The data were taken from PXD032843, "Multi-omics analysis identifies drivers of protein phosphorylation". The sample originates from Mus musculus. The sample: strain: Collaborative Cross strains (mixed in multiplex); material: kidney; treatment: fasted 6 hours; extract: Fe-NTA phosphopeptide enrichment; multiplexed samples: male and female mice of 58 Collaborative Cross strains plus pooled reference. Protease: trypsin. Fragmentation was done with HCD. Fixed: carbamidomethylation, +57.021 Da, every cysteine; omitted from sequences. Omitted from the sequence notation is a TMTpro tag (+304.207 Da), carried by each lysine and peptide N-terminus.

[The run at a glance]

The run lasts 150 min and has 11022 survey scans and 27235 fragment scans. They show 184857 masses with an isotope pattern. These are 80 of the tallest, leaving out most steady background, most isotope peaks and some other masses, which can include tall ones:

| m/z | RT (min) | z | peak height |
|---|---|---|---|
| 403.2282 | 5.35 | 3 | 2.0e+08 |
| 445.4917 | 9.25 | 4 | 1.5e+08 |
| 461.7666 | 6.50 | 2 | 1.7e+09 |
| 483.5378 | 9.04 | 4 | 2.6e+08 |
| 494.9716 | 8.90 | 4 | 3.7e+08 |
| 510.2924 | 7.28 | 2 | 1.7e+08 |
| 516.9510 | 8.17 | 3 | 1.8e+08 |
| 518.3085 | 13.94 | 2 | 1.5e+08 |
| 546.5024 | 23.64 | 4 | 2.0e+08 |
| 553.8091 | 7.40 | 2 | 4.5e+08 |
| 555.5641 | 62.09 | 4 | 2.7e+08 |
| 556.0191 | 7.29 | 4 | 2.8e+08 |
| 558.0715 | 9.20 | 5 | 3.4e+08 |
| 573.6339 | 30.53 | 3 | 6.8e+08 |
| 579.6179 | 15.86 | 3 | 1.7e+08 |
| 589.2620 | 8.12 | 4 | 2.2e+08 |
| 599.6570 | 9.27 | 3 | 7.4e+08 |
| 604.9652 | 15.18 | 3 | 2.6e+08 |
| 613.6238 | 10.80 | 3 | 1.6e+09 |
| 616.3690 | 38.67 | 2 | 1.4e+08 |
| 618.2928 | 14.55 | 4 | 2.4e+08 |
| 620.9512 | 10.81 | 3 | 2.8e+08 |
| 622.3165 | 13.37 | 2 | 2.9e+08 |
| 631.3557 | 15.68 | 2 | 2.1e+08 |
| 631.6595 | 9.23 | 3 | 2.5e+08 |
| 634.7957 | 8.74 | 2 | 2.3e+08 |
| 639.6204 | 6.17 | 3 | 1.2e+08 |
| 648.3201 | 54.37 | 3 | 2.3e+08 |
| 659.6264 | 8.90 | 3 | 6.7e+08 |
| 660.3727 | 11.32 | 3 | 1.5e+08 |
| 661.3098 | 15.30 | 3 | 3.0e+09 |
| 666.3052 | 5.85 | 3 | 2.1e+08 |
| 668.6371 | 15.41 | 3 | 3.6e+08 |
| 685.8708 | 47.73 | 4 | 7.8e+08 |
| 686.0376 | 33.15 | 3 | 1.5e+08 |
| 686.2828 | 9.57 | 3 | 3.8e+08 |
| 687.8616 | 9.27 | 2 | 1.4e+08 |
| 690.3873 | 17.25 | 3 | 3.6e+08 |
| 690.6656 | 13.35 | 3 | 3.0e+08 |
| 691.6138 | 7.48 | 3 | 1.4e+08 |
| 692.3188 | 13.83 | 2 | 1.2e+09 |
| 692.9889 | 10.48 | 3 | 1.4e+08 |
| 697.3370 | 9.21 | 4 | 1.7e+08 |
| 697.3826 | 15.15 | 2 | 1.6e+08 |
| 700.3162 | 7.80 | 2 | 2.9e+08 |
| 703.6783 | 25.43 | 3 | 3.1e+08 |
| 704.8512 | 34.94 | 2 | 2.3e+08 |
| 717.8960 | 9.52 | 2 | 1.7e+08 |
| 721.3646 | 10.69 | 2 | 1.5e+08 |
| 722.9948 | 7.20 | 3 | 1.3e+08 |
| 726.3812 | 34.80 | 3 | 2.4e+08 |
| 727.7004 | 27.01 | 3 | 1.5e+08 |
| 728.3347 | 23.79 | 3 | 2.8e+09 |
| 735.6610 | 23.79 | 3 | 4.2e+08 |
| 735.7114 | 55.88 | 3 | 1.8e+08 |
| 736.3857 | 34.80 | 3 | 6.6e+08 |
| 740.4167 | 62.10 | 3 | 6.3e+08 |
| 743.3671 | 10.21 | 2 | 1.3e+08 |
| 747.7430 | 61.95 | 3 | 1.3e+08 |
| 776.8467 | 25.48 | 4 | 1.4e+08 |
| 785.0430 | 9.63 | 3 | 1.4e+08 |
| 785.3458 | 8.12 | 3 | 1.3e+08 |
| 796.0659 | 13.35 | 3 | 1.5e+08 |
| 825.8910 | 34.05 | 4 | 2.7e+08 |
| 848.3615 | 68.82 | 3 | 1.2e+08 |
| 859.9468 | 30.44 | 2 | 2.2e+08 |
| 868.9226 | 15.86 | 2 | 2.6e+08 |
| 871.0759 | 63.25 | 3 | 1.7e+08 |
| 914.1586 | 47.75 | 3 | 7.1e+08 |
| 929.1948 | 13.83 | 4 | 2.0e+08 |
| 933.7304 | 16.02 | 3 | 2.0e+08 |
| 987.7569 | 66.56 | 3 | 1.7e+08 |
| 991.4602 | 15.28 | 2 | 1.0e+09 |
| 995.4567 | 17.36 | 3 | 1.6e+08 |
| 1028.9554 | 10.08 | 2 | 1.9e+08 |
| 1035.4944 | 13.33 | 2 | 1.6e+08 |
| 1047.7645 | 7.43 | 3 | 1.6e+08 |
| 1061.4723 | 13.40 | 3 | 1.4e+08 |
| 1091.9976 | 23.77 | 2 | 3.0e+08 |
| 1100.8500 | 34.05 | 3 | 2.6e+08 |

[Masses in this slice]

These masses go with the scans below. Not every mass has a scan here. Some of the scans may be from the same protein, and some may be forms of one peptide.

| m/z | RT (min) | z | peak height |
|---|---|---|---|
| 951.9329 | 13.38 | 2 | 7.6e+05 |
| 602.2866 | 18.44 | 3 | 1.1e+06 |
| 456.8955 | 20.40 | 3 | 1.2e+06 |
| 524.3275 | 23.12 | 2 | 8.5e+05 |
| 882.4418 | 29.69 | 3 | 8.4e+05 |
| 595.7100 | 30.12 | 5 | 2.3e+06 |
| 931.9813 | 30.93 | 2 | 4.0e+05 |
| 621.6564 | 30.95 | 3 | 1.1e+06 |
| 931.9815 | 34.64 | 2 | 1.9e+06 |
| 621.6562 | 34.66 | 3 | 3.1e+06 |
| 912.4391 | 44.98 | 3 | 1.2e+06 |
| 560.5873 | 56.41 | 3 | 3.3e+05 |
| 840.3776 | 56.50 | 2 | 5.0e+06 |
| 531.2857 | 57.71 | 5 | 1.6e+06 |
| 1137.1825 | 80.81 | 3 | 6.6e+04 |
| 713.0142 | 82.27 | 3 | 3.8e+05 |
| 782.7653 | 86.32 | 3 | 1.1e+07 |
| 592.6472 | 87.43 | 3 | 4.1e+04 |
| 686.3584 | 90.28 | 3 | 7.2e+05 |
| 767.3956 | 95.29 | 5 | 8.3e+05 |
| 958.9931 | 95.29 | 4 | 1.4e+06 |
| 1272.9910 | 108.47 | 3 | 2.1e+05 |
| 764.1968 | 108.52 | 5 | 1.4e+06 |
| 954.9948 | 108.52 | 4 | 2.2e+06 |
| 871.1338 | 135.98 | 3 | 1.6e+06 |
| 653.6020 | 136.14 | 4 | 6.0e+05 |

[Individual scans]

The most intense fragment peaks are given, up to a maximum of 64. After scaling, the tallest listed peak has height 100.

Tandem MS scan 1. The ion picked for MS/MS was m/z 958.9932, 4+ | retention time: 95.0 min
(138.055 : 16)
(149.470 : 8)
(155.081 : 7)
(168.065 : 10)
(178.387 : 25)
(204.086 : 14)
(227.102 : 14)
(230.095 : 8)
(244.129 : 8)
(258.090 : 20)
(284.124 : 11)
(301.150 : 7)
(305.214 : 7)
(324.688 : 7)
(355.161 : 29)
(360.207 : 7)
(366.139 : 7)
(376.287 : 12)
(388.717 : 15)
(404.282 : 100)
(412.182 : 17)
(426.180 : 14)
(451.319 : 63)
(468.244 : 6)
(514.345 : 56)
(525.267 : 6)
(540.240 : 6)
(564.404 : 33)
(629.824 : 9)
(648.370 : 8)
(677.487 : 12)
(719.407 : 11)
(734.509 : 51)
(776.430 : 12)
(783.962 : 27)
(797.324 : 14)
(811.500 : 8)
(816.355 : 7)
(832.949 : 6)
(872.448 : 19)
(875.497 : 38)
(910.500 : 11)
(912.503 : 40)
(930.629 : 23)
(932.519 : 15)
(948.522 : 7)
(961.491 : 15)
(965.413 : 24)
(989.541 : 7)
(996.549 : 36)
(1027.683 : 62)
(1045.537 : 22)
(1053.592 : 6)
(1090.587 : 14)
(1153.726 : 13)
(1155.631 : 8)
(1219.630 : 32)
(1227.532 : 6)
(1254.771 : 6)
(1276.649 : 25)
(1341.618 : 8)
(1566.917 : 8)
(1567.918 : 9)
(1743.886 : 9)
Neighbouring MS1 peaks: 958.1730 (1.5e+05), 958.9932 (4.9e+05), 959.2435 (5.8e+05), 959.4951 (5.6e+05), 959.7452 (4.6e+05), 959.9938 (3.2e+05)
Leading candidate: VPM(ox)AGVGGTEGPEQLPAPCPSQTGS(ph)PPVGLIK
Chance of being right: 0.95
Source protein: Ataxin-2-like protein (Atxn2l, Q7TQH0)
What each peak is:
451.319,y1
564.404,y2
677.487,y3
734.509,y4
930.629,y6
1027.683,y7
514.345,y7^2
832.949,y13^2
961.491,y15^2
1045.537,y17^2
404.282,b1
648.370,b3
719.407,b4
776.430,b5
875.497,b6
932.519,b7
989.541,b8
1090.587,b9
1219.630,b10
1276.649,b11
1743.886,b15
1153.726,y9-H3PO4
1254.771,y10-H3PO4
1566.917,y13-H3PO4
783.962,y13-H3PO4^2
912.503,y15-H3PO4^2
996.549,y17-H3PO4^2
811.500,b6-CH4SO
1155.631,b10-CH4SO
376.287,a1
155.081,GP internal
227.102,PE internal
230.095,PC-CO internal
258.090,PC internal
284.124,EGP internal
355.161,PEQ internal
412.182,GPEQ internal
426.180,PAPC internal
468.244,PEQL internal
305.214,cleaved tag
1567.918,y13-H3PO4 isotope

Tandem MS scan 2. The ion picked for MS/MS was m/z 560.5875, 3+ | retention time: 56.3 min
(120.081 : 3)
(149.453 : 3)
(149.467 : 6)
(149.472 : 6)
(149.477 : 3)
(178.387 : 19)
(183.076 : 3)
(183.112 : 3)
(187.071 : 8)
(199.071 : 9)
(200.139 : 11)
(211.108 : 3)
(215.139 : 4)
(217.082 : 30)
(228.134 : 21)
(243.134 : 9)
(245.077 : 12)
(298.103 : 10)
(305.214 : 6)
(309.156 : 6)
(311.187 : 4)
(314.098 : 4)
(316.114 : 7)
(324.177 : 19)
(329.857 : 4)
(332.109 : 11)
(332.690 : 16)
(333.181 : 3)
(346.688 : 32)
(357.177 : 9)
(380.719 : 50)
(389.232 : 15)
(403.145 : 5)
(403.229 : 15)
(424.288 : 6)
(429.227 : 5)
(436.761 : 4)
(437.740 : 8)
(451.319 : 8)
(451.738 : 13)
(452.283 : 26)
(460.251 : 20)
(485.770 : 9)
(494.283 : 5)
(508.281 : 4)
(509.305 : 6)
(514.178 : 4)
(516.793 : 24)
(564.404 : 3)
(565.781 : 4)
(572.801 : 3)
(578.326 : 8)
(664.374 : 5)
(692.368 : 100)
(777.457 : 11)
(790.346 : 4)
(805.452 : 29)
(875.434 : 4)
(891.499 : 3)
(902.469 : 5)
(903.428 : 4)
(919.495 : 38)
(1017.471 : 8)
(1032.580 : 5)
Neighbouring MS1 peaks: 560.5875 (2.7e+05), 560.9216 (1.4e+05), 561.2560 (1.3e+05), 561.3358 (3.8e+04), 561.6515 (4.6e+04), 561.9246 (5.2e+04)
Leading candidate: FGS(ph)NINLEADES
Chance of being right: 0.99
Source protein: Prefoldin subunit 4 (Pfdn4, Q3UWL8)
What each peak is:
452.283,b1
509.305,b2
790.346,b4
903.428,b5
1017.471,b6
217.082,y2-H2O
332.109,y3-H2O
403.145,y4-H2O
578.326,b3-H3PO4
692.368,b4-H3PO4
805.452,b5-H3PO4
919.495,b6-H3PO4
1032.580,b7-H3PO4
424.288,a1
875.434,a5
298.103,EAD-H2O internal
316.114,EAD internal
357.177,NLE internal
120.081,imm F
305.214,cleaved tag

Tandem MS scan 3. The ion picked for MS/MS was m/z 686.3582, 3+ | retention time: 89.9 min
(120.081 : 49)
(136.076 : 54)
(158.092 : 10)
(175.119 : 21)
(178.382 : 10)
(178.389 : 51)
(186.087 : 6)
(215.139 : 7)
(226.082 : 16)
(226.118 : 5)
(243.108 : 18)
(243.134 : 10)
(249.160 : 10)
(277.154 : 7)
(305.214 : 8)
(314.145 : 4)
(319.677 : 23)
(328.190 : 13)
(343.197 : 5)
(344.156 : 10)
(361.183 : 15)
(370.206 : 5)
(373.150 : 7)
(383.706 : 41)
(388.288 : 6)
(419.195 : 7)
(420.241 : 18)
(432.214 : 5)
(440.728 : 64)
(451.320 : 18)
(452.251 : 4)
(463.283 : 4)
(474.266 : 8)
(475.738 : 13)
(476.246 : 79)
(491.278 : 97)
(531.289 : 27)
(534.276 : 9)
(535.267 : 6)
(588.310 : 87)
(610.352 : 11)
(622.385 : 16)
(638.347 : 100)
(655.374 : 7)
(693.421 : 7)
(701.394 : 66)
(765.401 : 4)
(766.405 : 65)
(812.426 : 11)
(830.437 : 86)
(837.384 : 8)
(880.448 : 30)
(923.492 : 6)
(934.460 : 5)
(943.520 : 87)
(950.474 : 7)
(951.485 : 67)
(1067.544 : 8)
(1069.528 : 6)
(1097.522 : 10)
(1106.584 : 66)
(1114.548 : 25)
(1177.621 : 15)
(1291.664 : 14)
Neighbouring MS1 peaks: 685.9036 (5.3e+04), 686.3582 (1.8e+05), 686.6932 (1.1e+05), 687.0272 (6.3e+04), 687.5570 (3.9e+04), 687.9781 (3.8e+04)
Leading candidate: DAFQNAYLELGGLGER
Chance of being right: 0.99
Source protein: Sodium/potassium-transporting ATPase subunit alpha-1 (Atp1a1, Q8VDN2)
What each peak is:
175.119,y1
361.183,y3
474.266,y4
531.289,y5
588.310,y6
701.394,y7
830.437,y8
943.520,y9
1106.584,y10
1177.621,y11
1291.664,y12
420.241,b1
491.278,b2
638.347,b3
766.405,b4
880.448,b5
951.485,b6
1114.548,b7
158.092,y1-NH3
344.156,y3-NH3
812.426,y8-H2O
934.460,b6-NH3
1097.522,b7-NH3
463.283,a2
610.352,a3
923.492,a6
186.087,NA internal
215.139,LE-CO internal
243.108,QN internal
243.134,LE internal
249.160,YL-CO internal
277.154,YL internal
314.145,QNA internal
120.081,imm F
136.076,imm Y
305.214,cleaved tag

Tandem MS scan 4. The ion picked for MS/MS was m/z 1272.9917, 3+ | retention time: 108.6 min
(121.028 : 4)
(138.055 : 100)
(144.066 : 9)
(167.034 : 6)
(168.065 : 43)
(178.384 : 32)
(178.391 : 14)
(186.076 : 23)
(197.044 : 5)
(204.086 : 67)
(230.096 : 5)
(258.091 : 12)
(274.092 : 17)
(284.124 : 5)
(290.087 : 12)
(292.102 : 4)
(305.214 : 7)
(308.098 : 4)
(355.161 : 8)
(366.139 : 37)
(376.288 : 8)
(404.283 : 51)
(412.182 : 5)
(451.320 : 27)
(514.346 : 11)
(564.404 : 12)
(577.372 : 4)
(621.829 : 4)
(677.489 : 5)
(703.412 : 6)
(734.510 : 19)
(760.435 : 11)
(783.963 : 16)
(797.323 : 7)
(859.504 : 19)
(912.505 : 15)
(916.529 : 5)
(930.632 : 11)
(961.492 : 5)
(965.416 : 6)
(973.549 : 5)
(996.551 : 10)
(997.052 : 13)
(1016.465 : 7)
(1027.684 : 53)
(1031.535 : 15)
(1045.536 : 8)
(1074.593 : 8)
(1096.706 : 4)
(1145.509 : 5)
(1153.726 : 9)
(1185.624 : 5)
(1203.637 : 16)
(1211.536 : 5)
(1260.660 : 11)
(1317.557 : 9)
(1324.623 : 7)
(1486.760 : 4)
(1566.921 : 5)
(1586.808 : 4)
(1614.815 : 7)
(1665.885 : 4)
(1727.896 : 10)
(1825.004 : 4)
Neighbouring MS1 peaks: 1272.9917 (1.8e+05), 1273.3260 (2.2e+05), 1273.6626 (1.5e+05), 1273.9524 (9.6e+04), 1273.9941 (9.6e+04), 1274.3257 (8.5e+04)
Compared with scan 1, the neutral mass is about 15.99 Da lighter. Recurring here: that scan's y2, y3, y4, y6, y7, y7^2, y15^2 and y17^2. Shifted by that mass: that scan's b4 to 703.412, b5 to 760.435, b6 to 859.504, b7 to 916.529, b8 to 973.549.
Leading candidate: VPMAGVGGTEGPEQLPAPCPSQTGS(ph)PPVGLIK
Chance of being right: 0.95
Source protein: Ataxin-2-like protein (Atxn2l, Q7TQH0)
What each peak is:
451.320,y1
564.404,y2
677.489,y3
734.510,y4
930.632,y6
1027.684,y7
514.346,y7^2
961.492,y15^2
1045.536,y17^2
404.283,b1
703.412,b4
760.435,b5
859.504,b6
916.529,b7
973.549,b8
1074.593,b9
1203.637,b10
1260.660,b11
1486.760,b13
1614.815,b14
1727.896,b15
1096.706,y8-H3PO4
1153.726,y9-H3PO4
577.372,y9-H3PO4^2
1566.921,y13-H3PO4
783.963,y13-H3PO4^2
912.505,y15-H3PO4^2
996.551,y17-H3PO4^2
1185.624,b10-H2O
376.288,a1
1586.808,a14
230.096,PC-CO internal
258.091,PC internal
284.124,EGP internal
355.161,PEQ internal
412.182,GPEQ internal
305.214,cleaved tag
997.052,y17-H3PO4^2 isotope

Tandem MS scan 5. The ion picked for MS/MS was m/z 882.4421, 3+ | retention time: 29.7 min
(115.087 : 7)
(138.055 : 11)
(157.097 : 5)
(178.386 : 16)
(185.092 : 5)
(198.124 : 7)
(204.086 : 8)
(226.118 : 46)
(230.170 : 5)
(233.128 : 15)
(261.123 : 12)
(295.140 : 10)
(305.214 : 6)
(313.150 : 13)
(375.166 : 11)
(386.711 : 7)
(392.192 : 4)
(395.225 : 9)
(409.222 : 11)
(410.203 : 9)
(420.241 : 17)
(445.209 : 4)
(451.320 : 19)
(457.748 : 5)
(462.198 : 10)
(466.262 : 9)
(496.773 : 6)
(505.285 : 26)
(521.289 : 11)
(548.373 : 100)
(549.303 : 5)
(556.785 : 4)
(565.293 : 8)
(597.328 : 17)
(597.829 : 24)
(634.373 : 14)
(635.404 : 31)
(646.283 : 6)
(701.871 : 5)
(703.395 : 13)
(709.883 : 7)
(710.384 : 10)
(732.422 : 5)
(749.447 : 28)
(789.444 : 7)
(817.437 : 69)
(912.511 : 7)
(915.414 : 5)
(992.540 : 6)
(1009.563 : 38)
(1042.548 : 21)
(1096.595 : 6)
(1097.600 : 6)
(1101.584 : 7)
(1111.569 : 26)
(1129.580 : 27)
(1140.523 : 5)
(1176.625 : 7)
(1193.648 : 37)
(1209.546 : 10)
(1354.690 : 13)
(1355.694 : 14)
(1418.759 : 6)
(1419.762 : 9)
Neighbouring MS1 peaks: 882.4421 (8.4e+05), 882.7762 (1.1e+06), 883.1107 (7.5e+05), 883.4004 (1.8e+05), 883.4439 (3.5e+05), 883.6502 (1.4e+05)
Leading candidate: DTLS(ph)NPQSPQPSPYNSPK
Chance of being right: 0.99
Source protein: E3 ubiquitin-protein ligase NEDD4-like (Nedd4l, Q8CFI0)
What each peak is:
451.320,y1
548.373,y2
635.404,y3
749.447,y4
912.511,y5
1009.563,y6
505.285,y6^2
1096.595,y7
1193.648,y8
597.328,y8^2
1418.759,y10
709.883,y10^2
420.241,b1
521.289,b2
634.373,b3
915.414,b5
1140.523,b7
732.422,y4-NH3
992.540,y6-NH3
496.773,y6-NH3^2
1176.625,y8-NH3
703.395,b4-H3PO4
1042.548,b7-H3PO4
1129.580,b8-H3PO4
1209.546,b8-H2O
1354.690,b10-H3PO4
157.097,SP-CO internal
185.092,SP internal
198.124,PQ-CO internal
226.118,PQ internal
233.128,PY-CO internal
261.123,PY internal
295.140,PQS-H2O internal
313.150,PQS internal
375.166,PYN internal
410.203,PQSP internal
445.209,PSPY internal
462.198,SPYN internal
646.283,PSPYNS internal
305.214,cleaved tag
597.829,y8^2 isotope
710.384,y10^2 isotope
1097.600,y7 isotope
1355.694,b10-H3PO4 isotope
1419.762,y10 isotope

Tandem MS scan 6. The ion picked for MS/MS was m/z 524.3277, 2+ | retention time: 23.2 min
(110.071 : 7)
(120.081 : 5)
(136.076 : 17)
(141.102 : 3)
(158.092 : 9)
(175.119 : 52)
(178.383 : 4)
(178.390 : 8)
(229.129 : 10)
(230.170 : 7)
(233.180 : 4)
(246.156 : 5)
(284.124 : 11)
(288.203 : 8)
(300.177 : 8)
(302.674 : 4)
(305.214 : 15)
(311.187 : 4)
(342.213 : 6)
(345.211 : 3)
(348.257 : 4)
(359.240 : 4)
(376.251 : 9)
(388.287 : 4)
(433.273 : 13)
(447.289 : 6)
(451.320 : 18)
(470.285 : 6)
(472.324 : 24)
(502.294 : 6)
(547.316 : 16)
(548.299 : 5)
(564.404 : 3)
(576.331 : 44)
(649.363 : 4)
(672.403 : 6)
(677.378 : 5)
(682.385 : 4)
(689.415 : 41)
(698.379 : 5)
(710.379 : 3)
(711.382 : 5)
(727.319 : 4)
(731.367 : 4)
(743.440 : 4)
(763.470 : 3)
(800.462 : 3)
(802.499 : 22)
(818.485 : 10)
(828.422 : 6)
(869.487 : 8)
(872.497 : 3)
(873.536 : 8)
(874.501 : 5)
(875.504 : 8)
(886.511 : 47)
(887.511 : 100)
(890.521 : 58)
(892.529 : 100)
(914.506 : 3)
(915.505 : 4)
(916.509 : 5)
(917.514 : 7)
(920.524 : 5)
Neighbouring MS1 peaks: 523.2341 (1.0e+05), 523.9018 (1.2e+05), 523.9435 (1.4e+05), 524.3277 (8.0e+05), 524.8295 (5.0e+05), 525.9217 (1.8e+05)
Leading candidate: AAEILAR
Chance of being right: 0.75
Lower-ranked matches: AAELLAR - 0.15
The sequence fits with Ile and with Leu.
Source protein: Sodium/potassium-transporting ATPase subunit alpha-1 (Atp1a1, Q8VDN2) (or a close relative)
What each peak is, assuming the first:
175.119,y1
246.156,y2
359.240,y3
472.324,y4
672.403,y6
376.251,b1
447.289,b2
576.331,b3
689.415,b4
802.499,b5
873.536,b6
158.092,y1-NH3
229.129,y2-NH3
342.213,y3-NH3
348.257,a1
305.214,cleaved tag

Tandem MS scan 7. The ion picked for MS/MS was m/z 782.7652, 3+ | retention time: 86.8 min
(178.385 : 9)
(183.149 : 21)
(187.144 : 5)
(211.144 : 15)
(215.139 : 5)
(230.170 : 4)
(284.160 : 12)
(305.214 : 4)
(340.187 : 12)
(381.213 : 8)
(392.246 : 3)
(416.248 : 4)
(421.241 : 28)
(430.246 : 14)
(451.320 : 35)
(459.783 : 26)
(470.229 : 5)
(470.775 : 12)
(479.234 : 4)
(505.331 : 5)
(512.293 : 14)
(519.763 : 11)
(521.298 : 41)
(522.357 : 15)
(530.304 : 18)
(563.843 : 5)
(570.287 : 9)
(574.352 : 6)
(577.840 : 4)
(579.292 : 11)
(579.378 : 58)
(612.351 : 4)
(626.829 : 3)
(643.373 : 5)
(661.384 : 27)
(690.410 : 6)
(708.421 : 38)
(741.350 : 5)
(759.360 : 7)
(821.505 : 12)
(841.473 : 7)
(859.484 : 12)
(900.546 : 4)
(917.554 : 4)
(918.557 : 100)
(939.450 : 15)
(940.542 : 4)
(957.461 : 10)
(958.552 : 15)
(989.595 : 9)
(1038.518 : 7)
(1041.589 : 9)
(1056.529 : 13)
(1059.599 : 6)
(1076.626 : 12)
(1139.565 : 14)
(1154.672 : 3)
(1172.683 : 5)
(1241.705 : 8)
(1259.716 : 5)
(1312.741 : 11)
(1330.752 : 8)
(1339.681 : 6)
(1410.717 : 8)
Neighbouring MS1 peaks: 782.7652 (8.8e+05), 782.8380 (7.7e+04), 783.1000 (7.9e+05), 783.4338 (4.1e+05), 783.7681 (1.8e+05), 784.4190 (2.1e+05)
Leading candidate: SLSS(ph)PTVTLSAPLEGAK
Chance of being right: 0.50
Lower-ranked matches: SLS(ph)SPTVTLSAPLEGAK - 0.45
The peaks do not settle the modification site.
Source protein: E3 ubiquitin-protein ligase NEDD4-like (Nedd4l, Q8CFI0)
What each peak is, assuming the first:
451.320,y1
522.357,y2
579.378,y3
708.421,y4
821.505,y5
918.557,y6
459.783,y6^2
989.595,y7
1076.626,y8
392.246,b1
505.331,b2
759.360,b4
957.461,b6
1056.529,b7
690.410,y4-H2O
900.546,y6-H2O
530.304,y8-NH3^2
574.352,b3-H2O
661.384,b4-H3PO4
741.350,b4-H2O
859.484,b6-H3PO4
939.450,b6-H2O
958.552,b7-H3PO4
1038.518,b7-H2O
1059.599,b8-H3PO4
1139.565,b8-H2O
1172.683,b9-H3PO4
1259.716,b10-H3PO4
1339.681,b10-H2O
1330.752,b11-H3PO4
1410.717,b11-H2O
183.149,PL-CO internal
187.144,TL-CO internal
211.144,PL internal
215.139,TL internal
340.187,PLE internal
305.214,cleaved tag

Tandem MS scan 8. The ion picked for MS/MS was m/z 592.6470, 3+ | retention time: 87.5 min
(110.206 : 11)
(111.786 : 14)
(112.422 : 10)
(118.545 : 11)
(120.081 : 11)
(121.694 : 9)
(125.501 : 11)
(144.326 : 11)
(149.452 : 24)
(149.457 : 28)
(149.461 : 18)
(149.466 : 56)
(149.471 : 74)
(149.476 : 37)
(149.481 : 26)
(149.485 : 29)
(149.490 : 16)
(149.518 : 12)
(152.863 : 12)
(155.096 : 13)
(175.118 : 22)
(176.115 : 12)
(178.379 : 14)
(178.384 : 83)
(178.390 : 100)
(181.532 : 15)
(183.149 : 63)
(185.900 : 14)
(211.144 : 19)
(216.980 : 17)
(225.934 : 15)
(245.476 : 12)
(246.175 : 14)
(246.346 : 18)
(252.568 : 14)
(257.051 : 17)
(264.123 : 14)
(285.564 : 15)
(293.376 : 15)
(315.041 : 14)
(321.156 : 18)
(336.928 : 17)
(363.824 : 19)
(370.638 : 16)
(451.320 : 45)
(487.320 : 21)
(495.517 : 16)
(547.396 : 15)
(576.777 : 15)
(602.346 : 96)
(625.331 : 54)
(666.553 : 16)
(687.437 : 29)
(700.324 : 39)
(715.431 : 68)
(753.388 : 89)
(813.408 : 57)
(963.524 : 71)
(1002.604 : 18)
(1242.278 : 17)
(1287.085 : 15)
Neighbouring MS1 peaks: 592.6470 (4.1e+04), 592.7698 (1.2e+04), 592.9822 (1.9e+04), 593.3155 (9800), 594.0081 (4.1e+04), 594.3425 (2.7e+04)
Leading candidate: S(ph)IDLPIQSSLYR
Chance of being right: 0.95
Source protein: Heat shock 70 kDa protein 4L (Hspa4l, P48722)
What each peak is:
175.118,y1
625.331,y5
753.388,y6
963.524,y8
700.324,b3
813.408,b4
321.156,y2-NH3
487.320,b2-H3PO4
602.346,b3-H3PO4
715.431,b4-H3PO4

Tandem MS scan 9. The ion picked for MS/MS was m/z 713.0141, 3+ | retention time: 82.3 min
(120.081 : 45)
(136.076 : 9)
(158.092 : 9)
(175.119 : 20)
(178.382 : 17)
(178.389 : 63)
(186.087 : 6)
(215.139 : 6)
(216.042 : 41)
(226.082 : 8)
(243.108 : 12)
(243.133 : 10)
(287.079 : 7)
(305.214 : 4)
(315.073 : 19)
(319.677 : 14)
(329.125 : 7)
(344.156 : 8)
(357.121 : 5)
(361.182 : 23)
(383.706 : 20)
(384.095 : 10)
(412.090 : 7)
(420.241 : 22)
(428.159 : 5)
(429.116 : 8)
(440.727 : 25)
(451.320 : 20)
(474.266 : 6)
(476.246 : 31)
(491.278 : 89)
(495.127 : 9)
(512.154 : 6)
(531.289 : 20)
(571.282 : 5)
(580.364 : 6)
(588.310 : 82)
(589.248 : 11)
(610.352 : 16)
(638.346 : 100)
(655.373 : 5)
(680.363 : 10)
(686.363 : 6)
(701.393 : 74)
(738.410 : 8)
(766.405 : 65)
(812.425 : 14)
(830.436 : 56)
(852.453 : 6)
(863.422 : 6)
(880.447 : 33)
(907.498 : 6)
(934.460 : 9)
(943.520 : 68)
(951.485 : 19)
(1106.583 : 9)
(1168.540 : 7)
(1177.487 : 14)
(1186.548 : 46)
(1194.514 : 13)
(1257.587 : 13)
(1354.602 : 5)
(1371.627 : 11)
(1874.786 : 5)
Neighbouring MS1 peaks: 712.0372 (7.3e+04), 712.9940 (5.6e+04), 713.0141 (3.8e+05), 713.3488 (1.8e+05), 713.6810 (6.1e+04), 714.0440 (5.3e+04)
Compared with scan 3, this peptide measures about 79.97 Da heavier. Shared peaks include scan 3's y1, y3, y4, y5, y6, y7, y8 and y9. Moved by the same mass: that scan's b7 to 1194.514, y10 to 1186.548, y11 to 1257.587, y12 to 1371.627.
Leading candidate: DAFQNAY(ph)LELGGLGER
Chance of being right: 0.99
Source protein: Sodium/potassium-transporting ATPase subunit alpha-1 (Atp1a1, Q8VDN2)
What each peak is:
175.119,y1
361.182,y3
474.266,y4
531.289,y5
588.310,y6
701.393,y7
830.436,y8
943.520,y9
1186.548,y10
1257.587,y11
1371.627,y12
420.241,b1
491.278,b2
638.346,b3
766.405,b4
880.447,b5
951.485,b6
1194.514,b7
158.092,y1-NH3
344.156,y3-NH3
571.282,y6-NH3
812.425,y8-H2O
1168.540,y10-H2O
1354.602,y12-NH3
863.422,b5-NH3
934.460,b6-NH3
1177.487,b7-NH3
610.352,a3
738.410,a4
852.453,a5
186.087,NA internal
215.139,LE-CO internal
243.108,QN internal
243.133,LE internal
287.079,AY(ph)-CO internal
315.073,AY(ph) internal
329.125,Y(ph)L-CO internal
357.121,Y(ph)L internal
428.159,AY(ph)L internal
429.116,NAY(ph) internal
120.081,imm F
136.076,imm Y
216.042,imm Y(ph)
305.214,cleaved tag

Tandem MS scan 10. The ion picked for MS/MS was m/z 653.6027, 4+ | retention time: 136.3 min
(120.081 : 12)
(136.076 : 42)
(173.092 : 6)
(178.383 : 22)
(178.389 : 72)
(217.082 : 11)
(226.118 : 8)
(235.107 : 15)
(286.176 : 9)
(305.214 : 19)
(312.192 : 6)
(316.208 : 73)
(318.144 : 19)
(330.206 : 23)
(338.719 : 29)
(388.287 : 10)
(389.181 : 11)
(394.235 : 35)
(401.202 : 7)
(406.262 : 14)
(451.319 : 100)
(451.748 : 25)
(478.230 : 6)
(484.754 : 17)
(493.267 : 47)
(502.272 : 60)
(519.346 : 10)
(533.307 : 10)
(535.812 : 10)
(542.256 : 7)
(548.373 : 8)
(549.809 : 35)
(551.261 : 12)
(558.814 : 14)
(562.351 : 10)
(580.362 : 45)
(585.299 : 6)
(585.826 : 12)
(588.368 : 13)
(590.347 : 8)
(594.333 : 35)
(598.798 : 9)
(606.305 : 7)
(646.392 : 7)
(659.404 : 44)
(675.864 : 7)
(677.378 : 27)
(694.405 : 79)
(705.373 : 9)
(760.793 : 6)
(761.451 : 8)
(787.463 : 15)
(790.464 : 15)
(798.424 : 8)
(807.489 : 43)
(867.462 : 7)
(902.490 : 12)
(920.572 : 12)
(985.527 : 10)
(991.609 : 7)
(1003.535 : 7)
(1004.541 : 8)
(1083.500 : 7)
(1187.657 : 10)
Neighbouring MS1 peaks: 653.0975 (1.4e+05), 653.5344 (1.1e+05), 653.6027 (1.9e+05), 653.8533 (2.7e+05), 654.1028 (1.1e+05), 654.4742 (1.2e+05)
Leading candidate: TIS(ph)AQDTLAYATALLNEK
Chance of being right: 0.99
Source protein: Ubiquitin carboxyl-terminal hydrolase 24 (Usp24, B1AY13)
What each peak is:
451.319,y1
580.362,y2
694.405,y3
807.489,y4
920.572,y5
991.609,y6
406.262,b1
519.346,b2
562.351,y2-H2O
677.378,y3-NH3
790.464,y4-NH3
588.368,b3-H3PO4
659.404,b4-H3PO4
787.463,b5-H3PO4
902.490,b6-H3PO4
1003.535,b7-H3PO4
1083.500,b7-H2O
1187.657,b9-H3PO4
286.176,TLA internal
401.202,DTLA internal
136.076,imm Y
305.214,cleaved tag
1004.541,b7-H3PO4 isotope

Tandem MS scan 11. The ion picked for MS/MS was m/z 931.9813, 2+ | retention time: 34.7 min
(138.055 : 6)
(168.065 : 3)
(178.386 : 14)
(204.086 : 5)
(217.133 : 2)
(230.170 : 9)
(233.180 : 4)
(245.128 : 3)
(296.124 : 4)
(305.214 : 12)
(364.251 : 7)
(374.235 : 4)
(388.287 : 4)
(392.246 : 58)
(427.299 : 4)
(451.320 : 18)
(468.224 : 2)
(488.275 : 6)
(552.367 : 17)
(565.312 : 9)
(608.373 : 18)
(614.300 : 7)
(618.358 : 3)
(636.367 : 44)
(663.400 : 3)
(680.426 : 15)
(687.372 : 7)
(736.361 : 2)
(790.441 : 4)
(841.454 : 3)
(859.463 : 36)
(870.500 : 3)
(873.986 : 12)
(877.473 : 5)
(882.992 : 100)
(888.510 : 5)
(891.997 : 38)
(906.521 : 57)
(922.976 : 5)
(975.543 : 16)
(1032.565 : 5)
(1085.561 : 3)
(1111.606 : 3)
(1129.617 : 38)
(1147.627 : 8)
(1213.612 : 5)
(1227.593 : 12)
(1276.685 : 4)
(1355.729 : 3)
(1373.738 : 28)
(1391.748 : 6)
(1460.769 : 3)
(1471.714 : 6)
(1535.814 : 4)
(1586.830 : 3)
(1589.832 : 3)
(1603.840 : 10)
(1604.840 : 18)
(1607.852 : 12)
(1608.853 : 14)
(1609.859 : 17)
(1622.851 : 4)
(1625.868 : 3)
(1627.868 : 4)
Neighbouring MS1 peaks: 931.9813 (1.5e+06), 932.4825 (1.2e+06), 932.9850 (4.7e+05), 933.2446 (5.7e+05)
Leading candidate: SPFPGS(ph)PEQTK
Chance of being right: 0.99
Source protein: tRNA (guanine-N(7)-)-methyltransferase non-catalytic subunit WDR4 (Wdr4, Q9EP82)
What each peak is:
451.320,y1
552.367,y2
680.426,y3
906.521,y5
1227.593,y8
614.300,y8^2
1471.714,y10
736.361,y10^2
392.246,b1
636.367,b3
790.441,b5
663.400,y3-NH3
888.510,y5-H2O
975.543,y6-H3PO4
488.275,y6-H3PO4^2
1032.565,y7-H3PO4
1129.617,y8-H3PO4
565.312,y8-H3PO4^2
1276.685,y9-H3PO4
1373.738,y10-H3PO4
687.372,y10-H3PO4^2
618.358,b3-H2O
859.463,b6-H3PO4
1085.561,b8-H3PO4
1213.612,b9-H3PO4
364.251,a1
608.373,a3
882.992,prec-H3PO4^2
922.976,prec-H2O^2
217.133,PF-CO internal
245.128,PF internal
305.214,cleaved tag

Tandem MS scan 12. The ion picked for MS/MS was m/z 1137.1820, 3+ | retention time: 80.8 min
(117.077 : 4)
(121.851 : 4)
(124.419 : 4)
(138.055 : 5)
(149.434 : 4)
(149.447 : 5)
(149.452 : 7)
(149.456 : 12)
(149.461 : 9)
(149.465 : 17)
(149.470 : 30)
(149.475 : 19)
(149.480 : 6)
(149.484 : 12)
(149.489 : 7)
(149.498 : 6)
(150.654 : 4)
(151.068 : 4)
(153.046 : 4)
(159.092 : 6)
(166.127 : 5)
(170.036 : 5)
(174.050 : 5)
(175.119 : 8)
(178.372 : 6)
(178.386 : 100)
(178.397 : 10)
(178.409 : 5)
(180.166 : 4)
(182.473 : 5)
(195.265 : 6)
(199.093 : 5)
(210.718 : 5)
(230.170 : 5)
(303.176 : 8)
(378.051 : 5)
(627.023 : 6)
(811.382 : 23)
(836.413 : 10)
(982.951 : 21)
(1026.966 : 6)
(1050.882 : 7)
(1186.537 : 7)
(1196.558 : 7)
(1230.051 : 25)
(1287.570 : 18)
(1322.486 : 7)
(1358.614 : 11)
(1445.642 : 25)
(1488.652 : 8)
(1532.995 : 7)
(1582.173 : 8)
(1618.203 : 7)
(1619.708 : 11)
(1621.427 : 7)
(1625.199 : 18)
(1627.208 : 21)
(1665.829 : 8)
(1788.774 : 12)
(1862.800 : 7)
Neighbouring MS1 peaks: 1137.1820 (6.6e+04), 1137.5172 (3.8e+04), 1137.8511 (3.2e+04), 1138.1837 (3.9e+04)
Leading candidate: ETWDDRWVNDVEDSYGQQWTYEQR
Chance of being right: 0.90
Source protein: Sodium/potassium-transporting ATPase subunit alpha-1 (Atp1a1, Q8VDN2)
What each peak is:
175.119,y1
303.176,y2
1358.614,y10
1445.642,y11
1788.774,y14
1230.051,y19^2
1287.570,y20^2
1488.652,y23^2
836.413,b4
811.382,b10^2
982.951,b13^2
1618.203,b23^2
159.092,imm W

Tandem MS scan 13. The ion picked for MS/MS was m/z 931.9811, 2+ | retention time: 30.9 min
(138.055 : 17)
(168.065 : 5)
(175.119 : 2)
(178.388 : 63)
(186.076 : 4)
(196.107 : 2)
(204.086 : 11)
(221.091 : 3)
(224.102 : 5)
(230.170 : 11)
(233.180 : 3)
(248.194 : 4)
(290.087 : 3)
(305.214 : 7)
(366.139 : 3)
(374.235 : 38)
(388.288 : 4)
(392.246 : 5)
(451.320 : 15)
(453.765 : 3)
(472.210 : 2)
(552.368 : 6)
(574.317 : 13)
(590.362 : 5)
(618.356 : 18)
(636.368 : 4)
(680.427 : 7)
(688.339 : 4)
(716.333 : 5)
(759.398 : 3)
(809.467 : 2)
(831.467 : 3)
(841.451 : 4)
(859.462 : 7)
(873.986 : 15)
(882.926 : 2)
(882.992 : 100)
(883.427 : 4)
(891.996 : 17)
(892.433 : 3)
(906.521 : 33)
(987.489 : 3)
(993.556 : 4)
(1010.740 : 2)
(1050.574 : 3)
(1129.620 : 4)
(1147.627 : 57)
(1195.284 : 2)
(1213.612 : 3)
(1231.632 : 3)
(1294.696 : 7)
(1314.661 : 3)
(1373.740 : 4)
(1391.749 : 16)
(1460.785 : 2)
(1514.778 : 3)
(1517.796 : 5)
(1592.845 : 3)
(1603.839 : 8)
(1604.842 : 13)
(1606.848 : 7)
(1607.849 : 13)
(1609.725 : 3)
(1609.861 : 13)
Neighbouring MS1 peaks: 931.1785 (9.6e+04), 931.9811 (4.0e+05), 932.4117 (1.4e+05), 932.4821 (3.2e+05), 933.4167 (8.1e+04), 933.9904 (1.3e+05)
Same precursor as scan 11, but 4 min earlier. A modification may sit on another residue here, which would move the fragments between the two sites. Shared peaks include that scan's y1, y2, y3 and y5.
Leading candidate: S(ph)PFPGSPEQTK
Chance of being right: 0.99
Source protein: tRNA (guanine-N(7)-)-methyltransferase non-catalytic subunit WDR4 (Wdr4, Q9EP82)
What each peak is:
451.320,y1
552.368,y2
680.427,y3
809.467,y4
906.521,y5
453.765,y5^2
993.556,y6
1050.574,y7
1147.627,y8
574.317,y8^2
1294.696,y9
1391.749,y10
472.210,b1
716.333,b3
1129.620,y8-H2O
1373.740,y10-H2O
618.356,b3-H3PO4
859.462,b6-H3PO4
1213.612,b9-H3PO4
1314.661,b10-H3PO4
688.339,a3
882.992,prec-H3PO4^2
305.214,cleaved tag

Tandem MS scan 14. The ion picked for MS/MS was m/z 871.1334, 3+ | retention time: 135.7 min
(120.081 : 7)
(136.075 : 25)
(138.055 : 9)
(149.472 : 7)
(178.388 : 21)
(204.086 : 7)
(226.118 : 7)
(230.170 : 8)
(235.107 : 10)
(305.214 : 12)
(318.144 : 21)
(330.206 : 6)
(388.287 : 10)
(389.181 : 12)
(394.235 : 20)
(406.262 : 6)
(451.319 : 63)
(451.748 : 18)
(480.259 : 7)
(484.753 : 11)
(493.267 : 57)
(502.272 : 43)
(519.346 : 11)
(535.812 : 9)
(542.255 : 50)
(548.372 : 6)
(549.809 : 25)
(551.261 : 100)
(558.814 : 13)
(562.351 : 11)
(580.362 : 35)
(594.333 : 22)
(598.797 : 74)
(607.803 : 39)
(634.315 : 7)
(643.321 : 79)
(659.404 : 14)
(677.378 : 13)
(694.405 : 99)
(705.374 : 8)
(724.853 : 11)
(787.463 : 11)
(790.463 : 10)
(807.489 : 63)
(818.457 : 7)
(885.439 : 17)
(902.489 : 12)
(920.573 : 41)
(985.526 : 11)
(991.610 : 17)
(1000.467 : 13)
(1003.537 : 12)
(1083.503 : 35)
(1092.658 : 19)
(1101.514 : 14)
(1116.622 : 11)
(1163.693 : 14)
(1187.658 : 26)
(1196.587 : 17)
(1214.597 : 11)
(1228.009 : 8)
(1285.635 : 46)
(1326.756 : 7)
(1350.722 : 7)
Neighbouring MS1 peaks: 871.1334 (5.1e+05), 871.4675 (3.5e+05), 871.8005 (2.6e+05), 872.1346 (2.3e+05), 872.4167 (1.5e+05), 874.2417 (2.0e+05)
Same neutral mass as scan 10, in a different charge state. Recurring here: that scan's b1, b2, y1, y2, y3, y4, y5 and y6.
Leading candidate: TIS(ph)AQDTLAYATALLNEK
Chance of being right: 0.98
Source protein: Ubiquitin carboxyl-terminal hydrolase 24 (Usp24, B1AY13)
What each peak is:
451.319,y1
580.362,y2
694.405,y3
807.489,y4
920.573,y5
991.610,y6
1092.658,y7
1163.693,y8
1326.756,y9
406.262,b1
519.346,b2
885.439,b5
1000.467,b6
1101.514,b7
1214.597,b8
1285.635,b9
562.351,y2-H2O
677.378,y3-NH3
790.463,y4-NH3
659.404,b4-H3PO4
787.463,b5-H3PO4
902.489,b6-H3PO4
1003.537,b7-H3PO4
1083.503,b7-H2O
1116.622,b8-H3PO4
1196.587,b8-H2O
1187.658,b9-H3PO4
1350.722,b10-H3PO4
235.107,AY internal
136.075,imm Y
305.214,cleaved tag

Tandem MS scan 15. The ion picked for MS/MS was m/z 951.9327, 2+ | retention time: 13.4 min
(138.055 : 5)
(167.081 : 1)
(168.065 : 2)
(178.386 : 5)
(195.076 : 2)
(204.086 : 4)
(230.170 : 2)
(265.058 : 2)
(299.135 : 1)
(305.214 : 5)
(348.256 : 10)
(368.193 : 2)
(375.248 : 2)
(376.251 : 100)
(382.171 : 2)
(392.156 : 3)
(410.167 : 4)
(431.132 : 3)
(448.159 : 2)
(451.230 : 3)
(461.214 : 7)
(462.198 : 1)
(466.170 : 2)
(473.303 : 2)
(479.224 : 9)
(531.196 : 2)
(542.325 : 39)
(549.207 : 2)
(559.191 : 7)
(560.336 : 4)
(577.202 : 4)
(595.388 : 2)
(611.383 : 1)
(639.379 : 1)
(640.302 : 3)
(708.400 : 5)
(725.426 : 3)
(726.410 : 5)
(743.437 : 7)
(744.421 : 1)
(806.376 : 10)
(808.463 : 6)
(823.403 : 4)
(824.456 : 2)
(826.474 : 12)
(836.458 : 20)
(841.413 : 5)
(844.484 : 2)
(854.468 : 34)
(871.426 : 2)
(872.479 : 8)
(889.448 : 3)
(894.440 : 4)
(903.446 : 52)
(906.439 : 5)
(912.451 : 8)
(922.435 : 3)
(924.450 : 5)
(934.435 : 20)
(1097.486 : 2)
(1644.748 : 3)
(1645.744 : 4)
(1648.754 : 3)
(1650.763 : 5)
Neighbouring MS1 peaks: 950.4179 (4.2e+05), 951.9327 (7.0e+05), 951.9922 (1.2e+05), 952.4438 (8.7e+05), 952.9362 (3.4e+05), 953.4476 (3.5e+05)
Leading candidate: none found

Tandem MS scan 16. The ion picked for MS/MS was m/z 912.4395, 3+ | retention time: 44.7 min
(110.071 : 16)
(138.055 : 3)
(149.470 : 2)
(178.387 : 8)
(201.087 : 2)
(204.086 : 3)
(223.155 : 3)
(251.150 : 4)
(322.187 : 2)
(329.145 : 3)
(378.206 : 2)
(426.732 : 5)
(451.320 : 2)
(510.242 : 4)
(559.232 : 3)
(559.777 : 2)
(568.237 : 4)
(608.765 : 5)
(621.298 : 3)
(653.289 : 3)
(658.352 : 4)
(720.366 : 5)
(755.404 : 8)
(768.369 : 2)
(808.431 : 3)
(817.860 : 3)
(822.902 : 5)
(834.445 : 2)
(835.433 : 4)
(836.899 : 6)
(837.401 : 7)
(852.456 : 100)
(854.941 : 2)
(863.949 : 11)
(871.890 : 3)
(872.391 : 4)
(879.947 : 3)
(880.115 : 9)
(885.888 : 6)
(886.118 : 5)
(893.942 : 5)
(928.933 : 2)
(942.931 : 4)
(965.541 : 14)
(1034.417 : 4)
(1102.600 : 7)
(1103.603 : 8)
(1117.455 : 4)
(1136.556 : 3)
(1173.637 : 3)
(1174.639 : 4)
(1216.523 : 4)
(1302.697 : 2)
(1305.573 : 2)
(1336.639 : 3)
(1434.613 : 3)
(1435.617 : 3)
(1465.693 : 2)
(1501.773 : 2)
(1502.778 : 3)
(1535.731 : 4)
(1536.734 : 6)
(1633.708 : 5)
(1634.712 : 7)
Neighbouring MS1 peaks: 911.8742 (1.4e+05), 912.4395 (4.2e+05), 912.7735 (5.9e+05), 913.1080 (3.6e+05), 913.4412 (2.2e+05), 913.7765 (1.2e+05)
Leading candidate: S(ph)CSVTDTVAEQAHLPPPSTPTR
Chance of being right: 0.60
Lower-ranked matches: SCS(ph)VTDTVAEQAHLPPPSTPTR - 0.30; SCSVT(ph)DTVAEQAHLPPPSTPTR - 0.05
The peaks do not settle the modification site.
Source protein: E3 ubiquitin-protein ligase NEDD4-like (Nedd4l, Q8CFI0)
What each peak is, assuming the first:
658.352,y6
755.404,y7
378.206,y7^2
852.456,y8
426.732,y8^2
965.541,y9
1102.600,y10
1173.637,y11
1501.773,y14
1034.417,b6
1305.573,b9
1434.613,b10
1633.708,b12
885.888,b13^2
834.445,y8-H2O
835.433,y8-NH3
621.298,b3-H3PO4
720.366,b4-H3PO4
1117.455,b7-H2O
1136.556,b8-H3PO4
1216.523,b8-H2O
1336.639,b10-H3PO4
1535.731,b12-H3PO4
836.899,b13-H3PO4^2
201.087,AE internal
223.155,HL-CO internal
251.150,HL internal
322.187,AHL internal
329.145,AEQ internal
110.071,imm H
837.401,b13-H3PO4^2 isotope
1103.603,y10 isotope
1174.639,y11 isotope
1435.617,b10 isotope
1502.778,y14 isotope
1536.734,b12-H3PO4 isotope
1634.712,b12 isotope

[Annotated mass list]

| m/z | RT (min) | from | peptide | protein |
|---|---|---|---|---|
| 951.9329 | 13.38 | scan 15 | unlabelled | - |
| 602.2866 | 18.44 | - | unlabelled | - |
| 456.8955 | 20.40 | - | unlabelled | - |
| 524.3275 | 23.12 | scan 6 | AAEILAR (I or L uncertain) | Atp1a1 (or a close relative) |
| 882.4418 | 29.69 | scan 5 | DTLS(ph)NPQSPQPSPYNSPK | Nedd4l |
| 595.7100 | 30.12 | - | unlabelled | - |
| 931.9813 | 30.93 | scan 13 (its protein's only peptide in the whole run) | S(ph)PFPGSPEQTK | Wdr4 (rests on one peptide) |
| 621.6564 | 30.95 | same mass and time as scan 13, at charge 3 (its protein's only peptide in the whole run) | S(ph)PFPGSPEQTK | Wdr4 (rests on one peptide) |
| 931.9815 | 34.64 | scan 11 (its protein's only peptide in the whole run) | SPFPGS(ph)PEQTK | Wdr4 (rests on one peptide) |
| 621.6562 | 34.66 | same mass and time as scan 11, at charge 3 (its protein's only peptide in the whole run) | SPFPGS(ph)PEQTK | Wdr4 (rests on one peptide) |
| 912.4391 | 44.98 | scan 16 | S(ph)CSVTDTVAEQAHLPPPSTPTR (site uncertain) | Nedd4l |
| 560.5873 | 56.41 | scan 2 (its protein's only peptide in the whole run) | FGS(ph)NINLEADES | Pfdn4 (rests on one peptide) |
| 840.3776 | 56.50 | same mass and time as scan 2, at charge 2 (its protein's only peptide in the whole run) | FGS(ph)NINLEADES | Pfdn4 (rests on one peptide) |
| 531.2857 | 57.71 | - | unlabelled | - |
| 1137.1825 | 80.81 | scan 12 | ETWDDRWVNDVEDSYGQQWTYEQR | Atp1a1 |
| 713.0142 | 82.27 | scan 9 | DAFQNAY(ph)LELGGLGER | Atp1a1 |
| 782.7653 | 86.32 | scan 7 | SLSS(ph)PTVTLSAPLEGAK (site uncertain) | Nedd4l |
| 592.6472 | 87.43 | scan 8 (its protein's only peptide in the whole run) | S(ph)IDLPIQSSLYR | Hspa4l (rests on one peptide) |
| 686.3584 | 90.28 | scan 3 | DAFQNAYLELGGLGER | Atp1a1 |
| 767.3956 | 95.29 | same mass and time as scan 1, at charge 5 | VPM(ox)AGVGGTEGPEQLPAPCPSQTGS(ph)PPVGLIK | Atxn2l |
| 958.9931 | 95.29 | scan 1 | VPM(ox)AGVGGTEGPEQLPAPCPSQTGS(ph)PPVGLIK | Atxn2l |
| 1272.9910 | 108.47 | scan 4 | VPMAGVGGTEGPEQLPAPCPSQTGS(ph)PPVGLIK | Atxn2l |
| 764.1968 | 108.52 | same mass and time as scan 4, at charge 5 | VPMAGVGGTEGPEQLPAPCPSQTGS(ph)PPVGLIK | Atxn2l |
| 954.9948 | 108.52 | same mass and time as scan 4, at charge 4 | VPMAGVGGTEGPEQLPAPCPSQTGS(ph)PPVGLIK | Atxn2l |
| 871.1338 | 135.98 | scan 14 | TIS(ph)AQDTLAYATALLNEK | Usp24 |
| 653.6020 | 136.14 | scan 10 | TIS(ph)AQDTLAYATALLNEK | Usp24 |

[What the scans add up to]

- Scans 3, 6, 9 and 12: 3 peptides of Sodium/potassium-transporting ATPase subunit alpha-1 (Atp1a1, Q8VDN2). These scans cover residues 68-74, 536-551 and 888-911 of its 1023 residues. 1 of the peptides could also come from a close relative.
- Scans 5, 7 and 16: 3 peptides of E3 ubiquitin-protein ligase NEDD4-like (Nedd4l, Q8CFI0). These scans cover residues 369-390, 475-491 and 501-518 of its 1004 residues.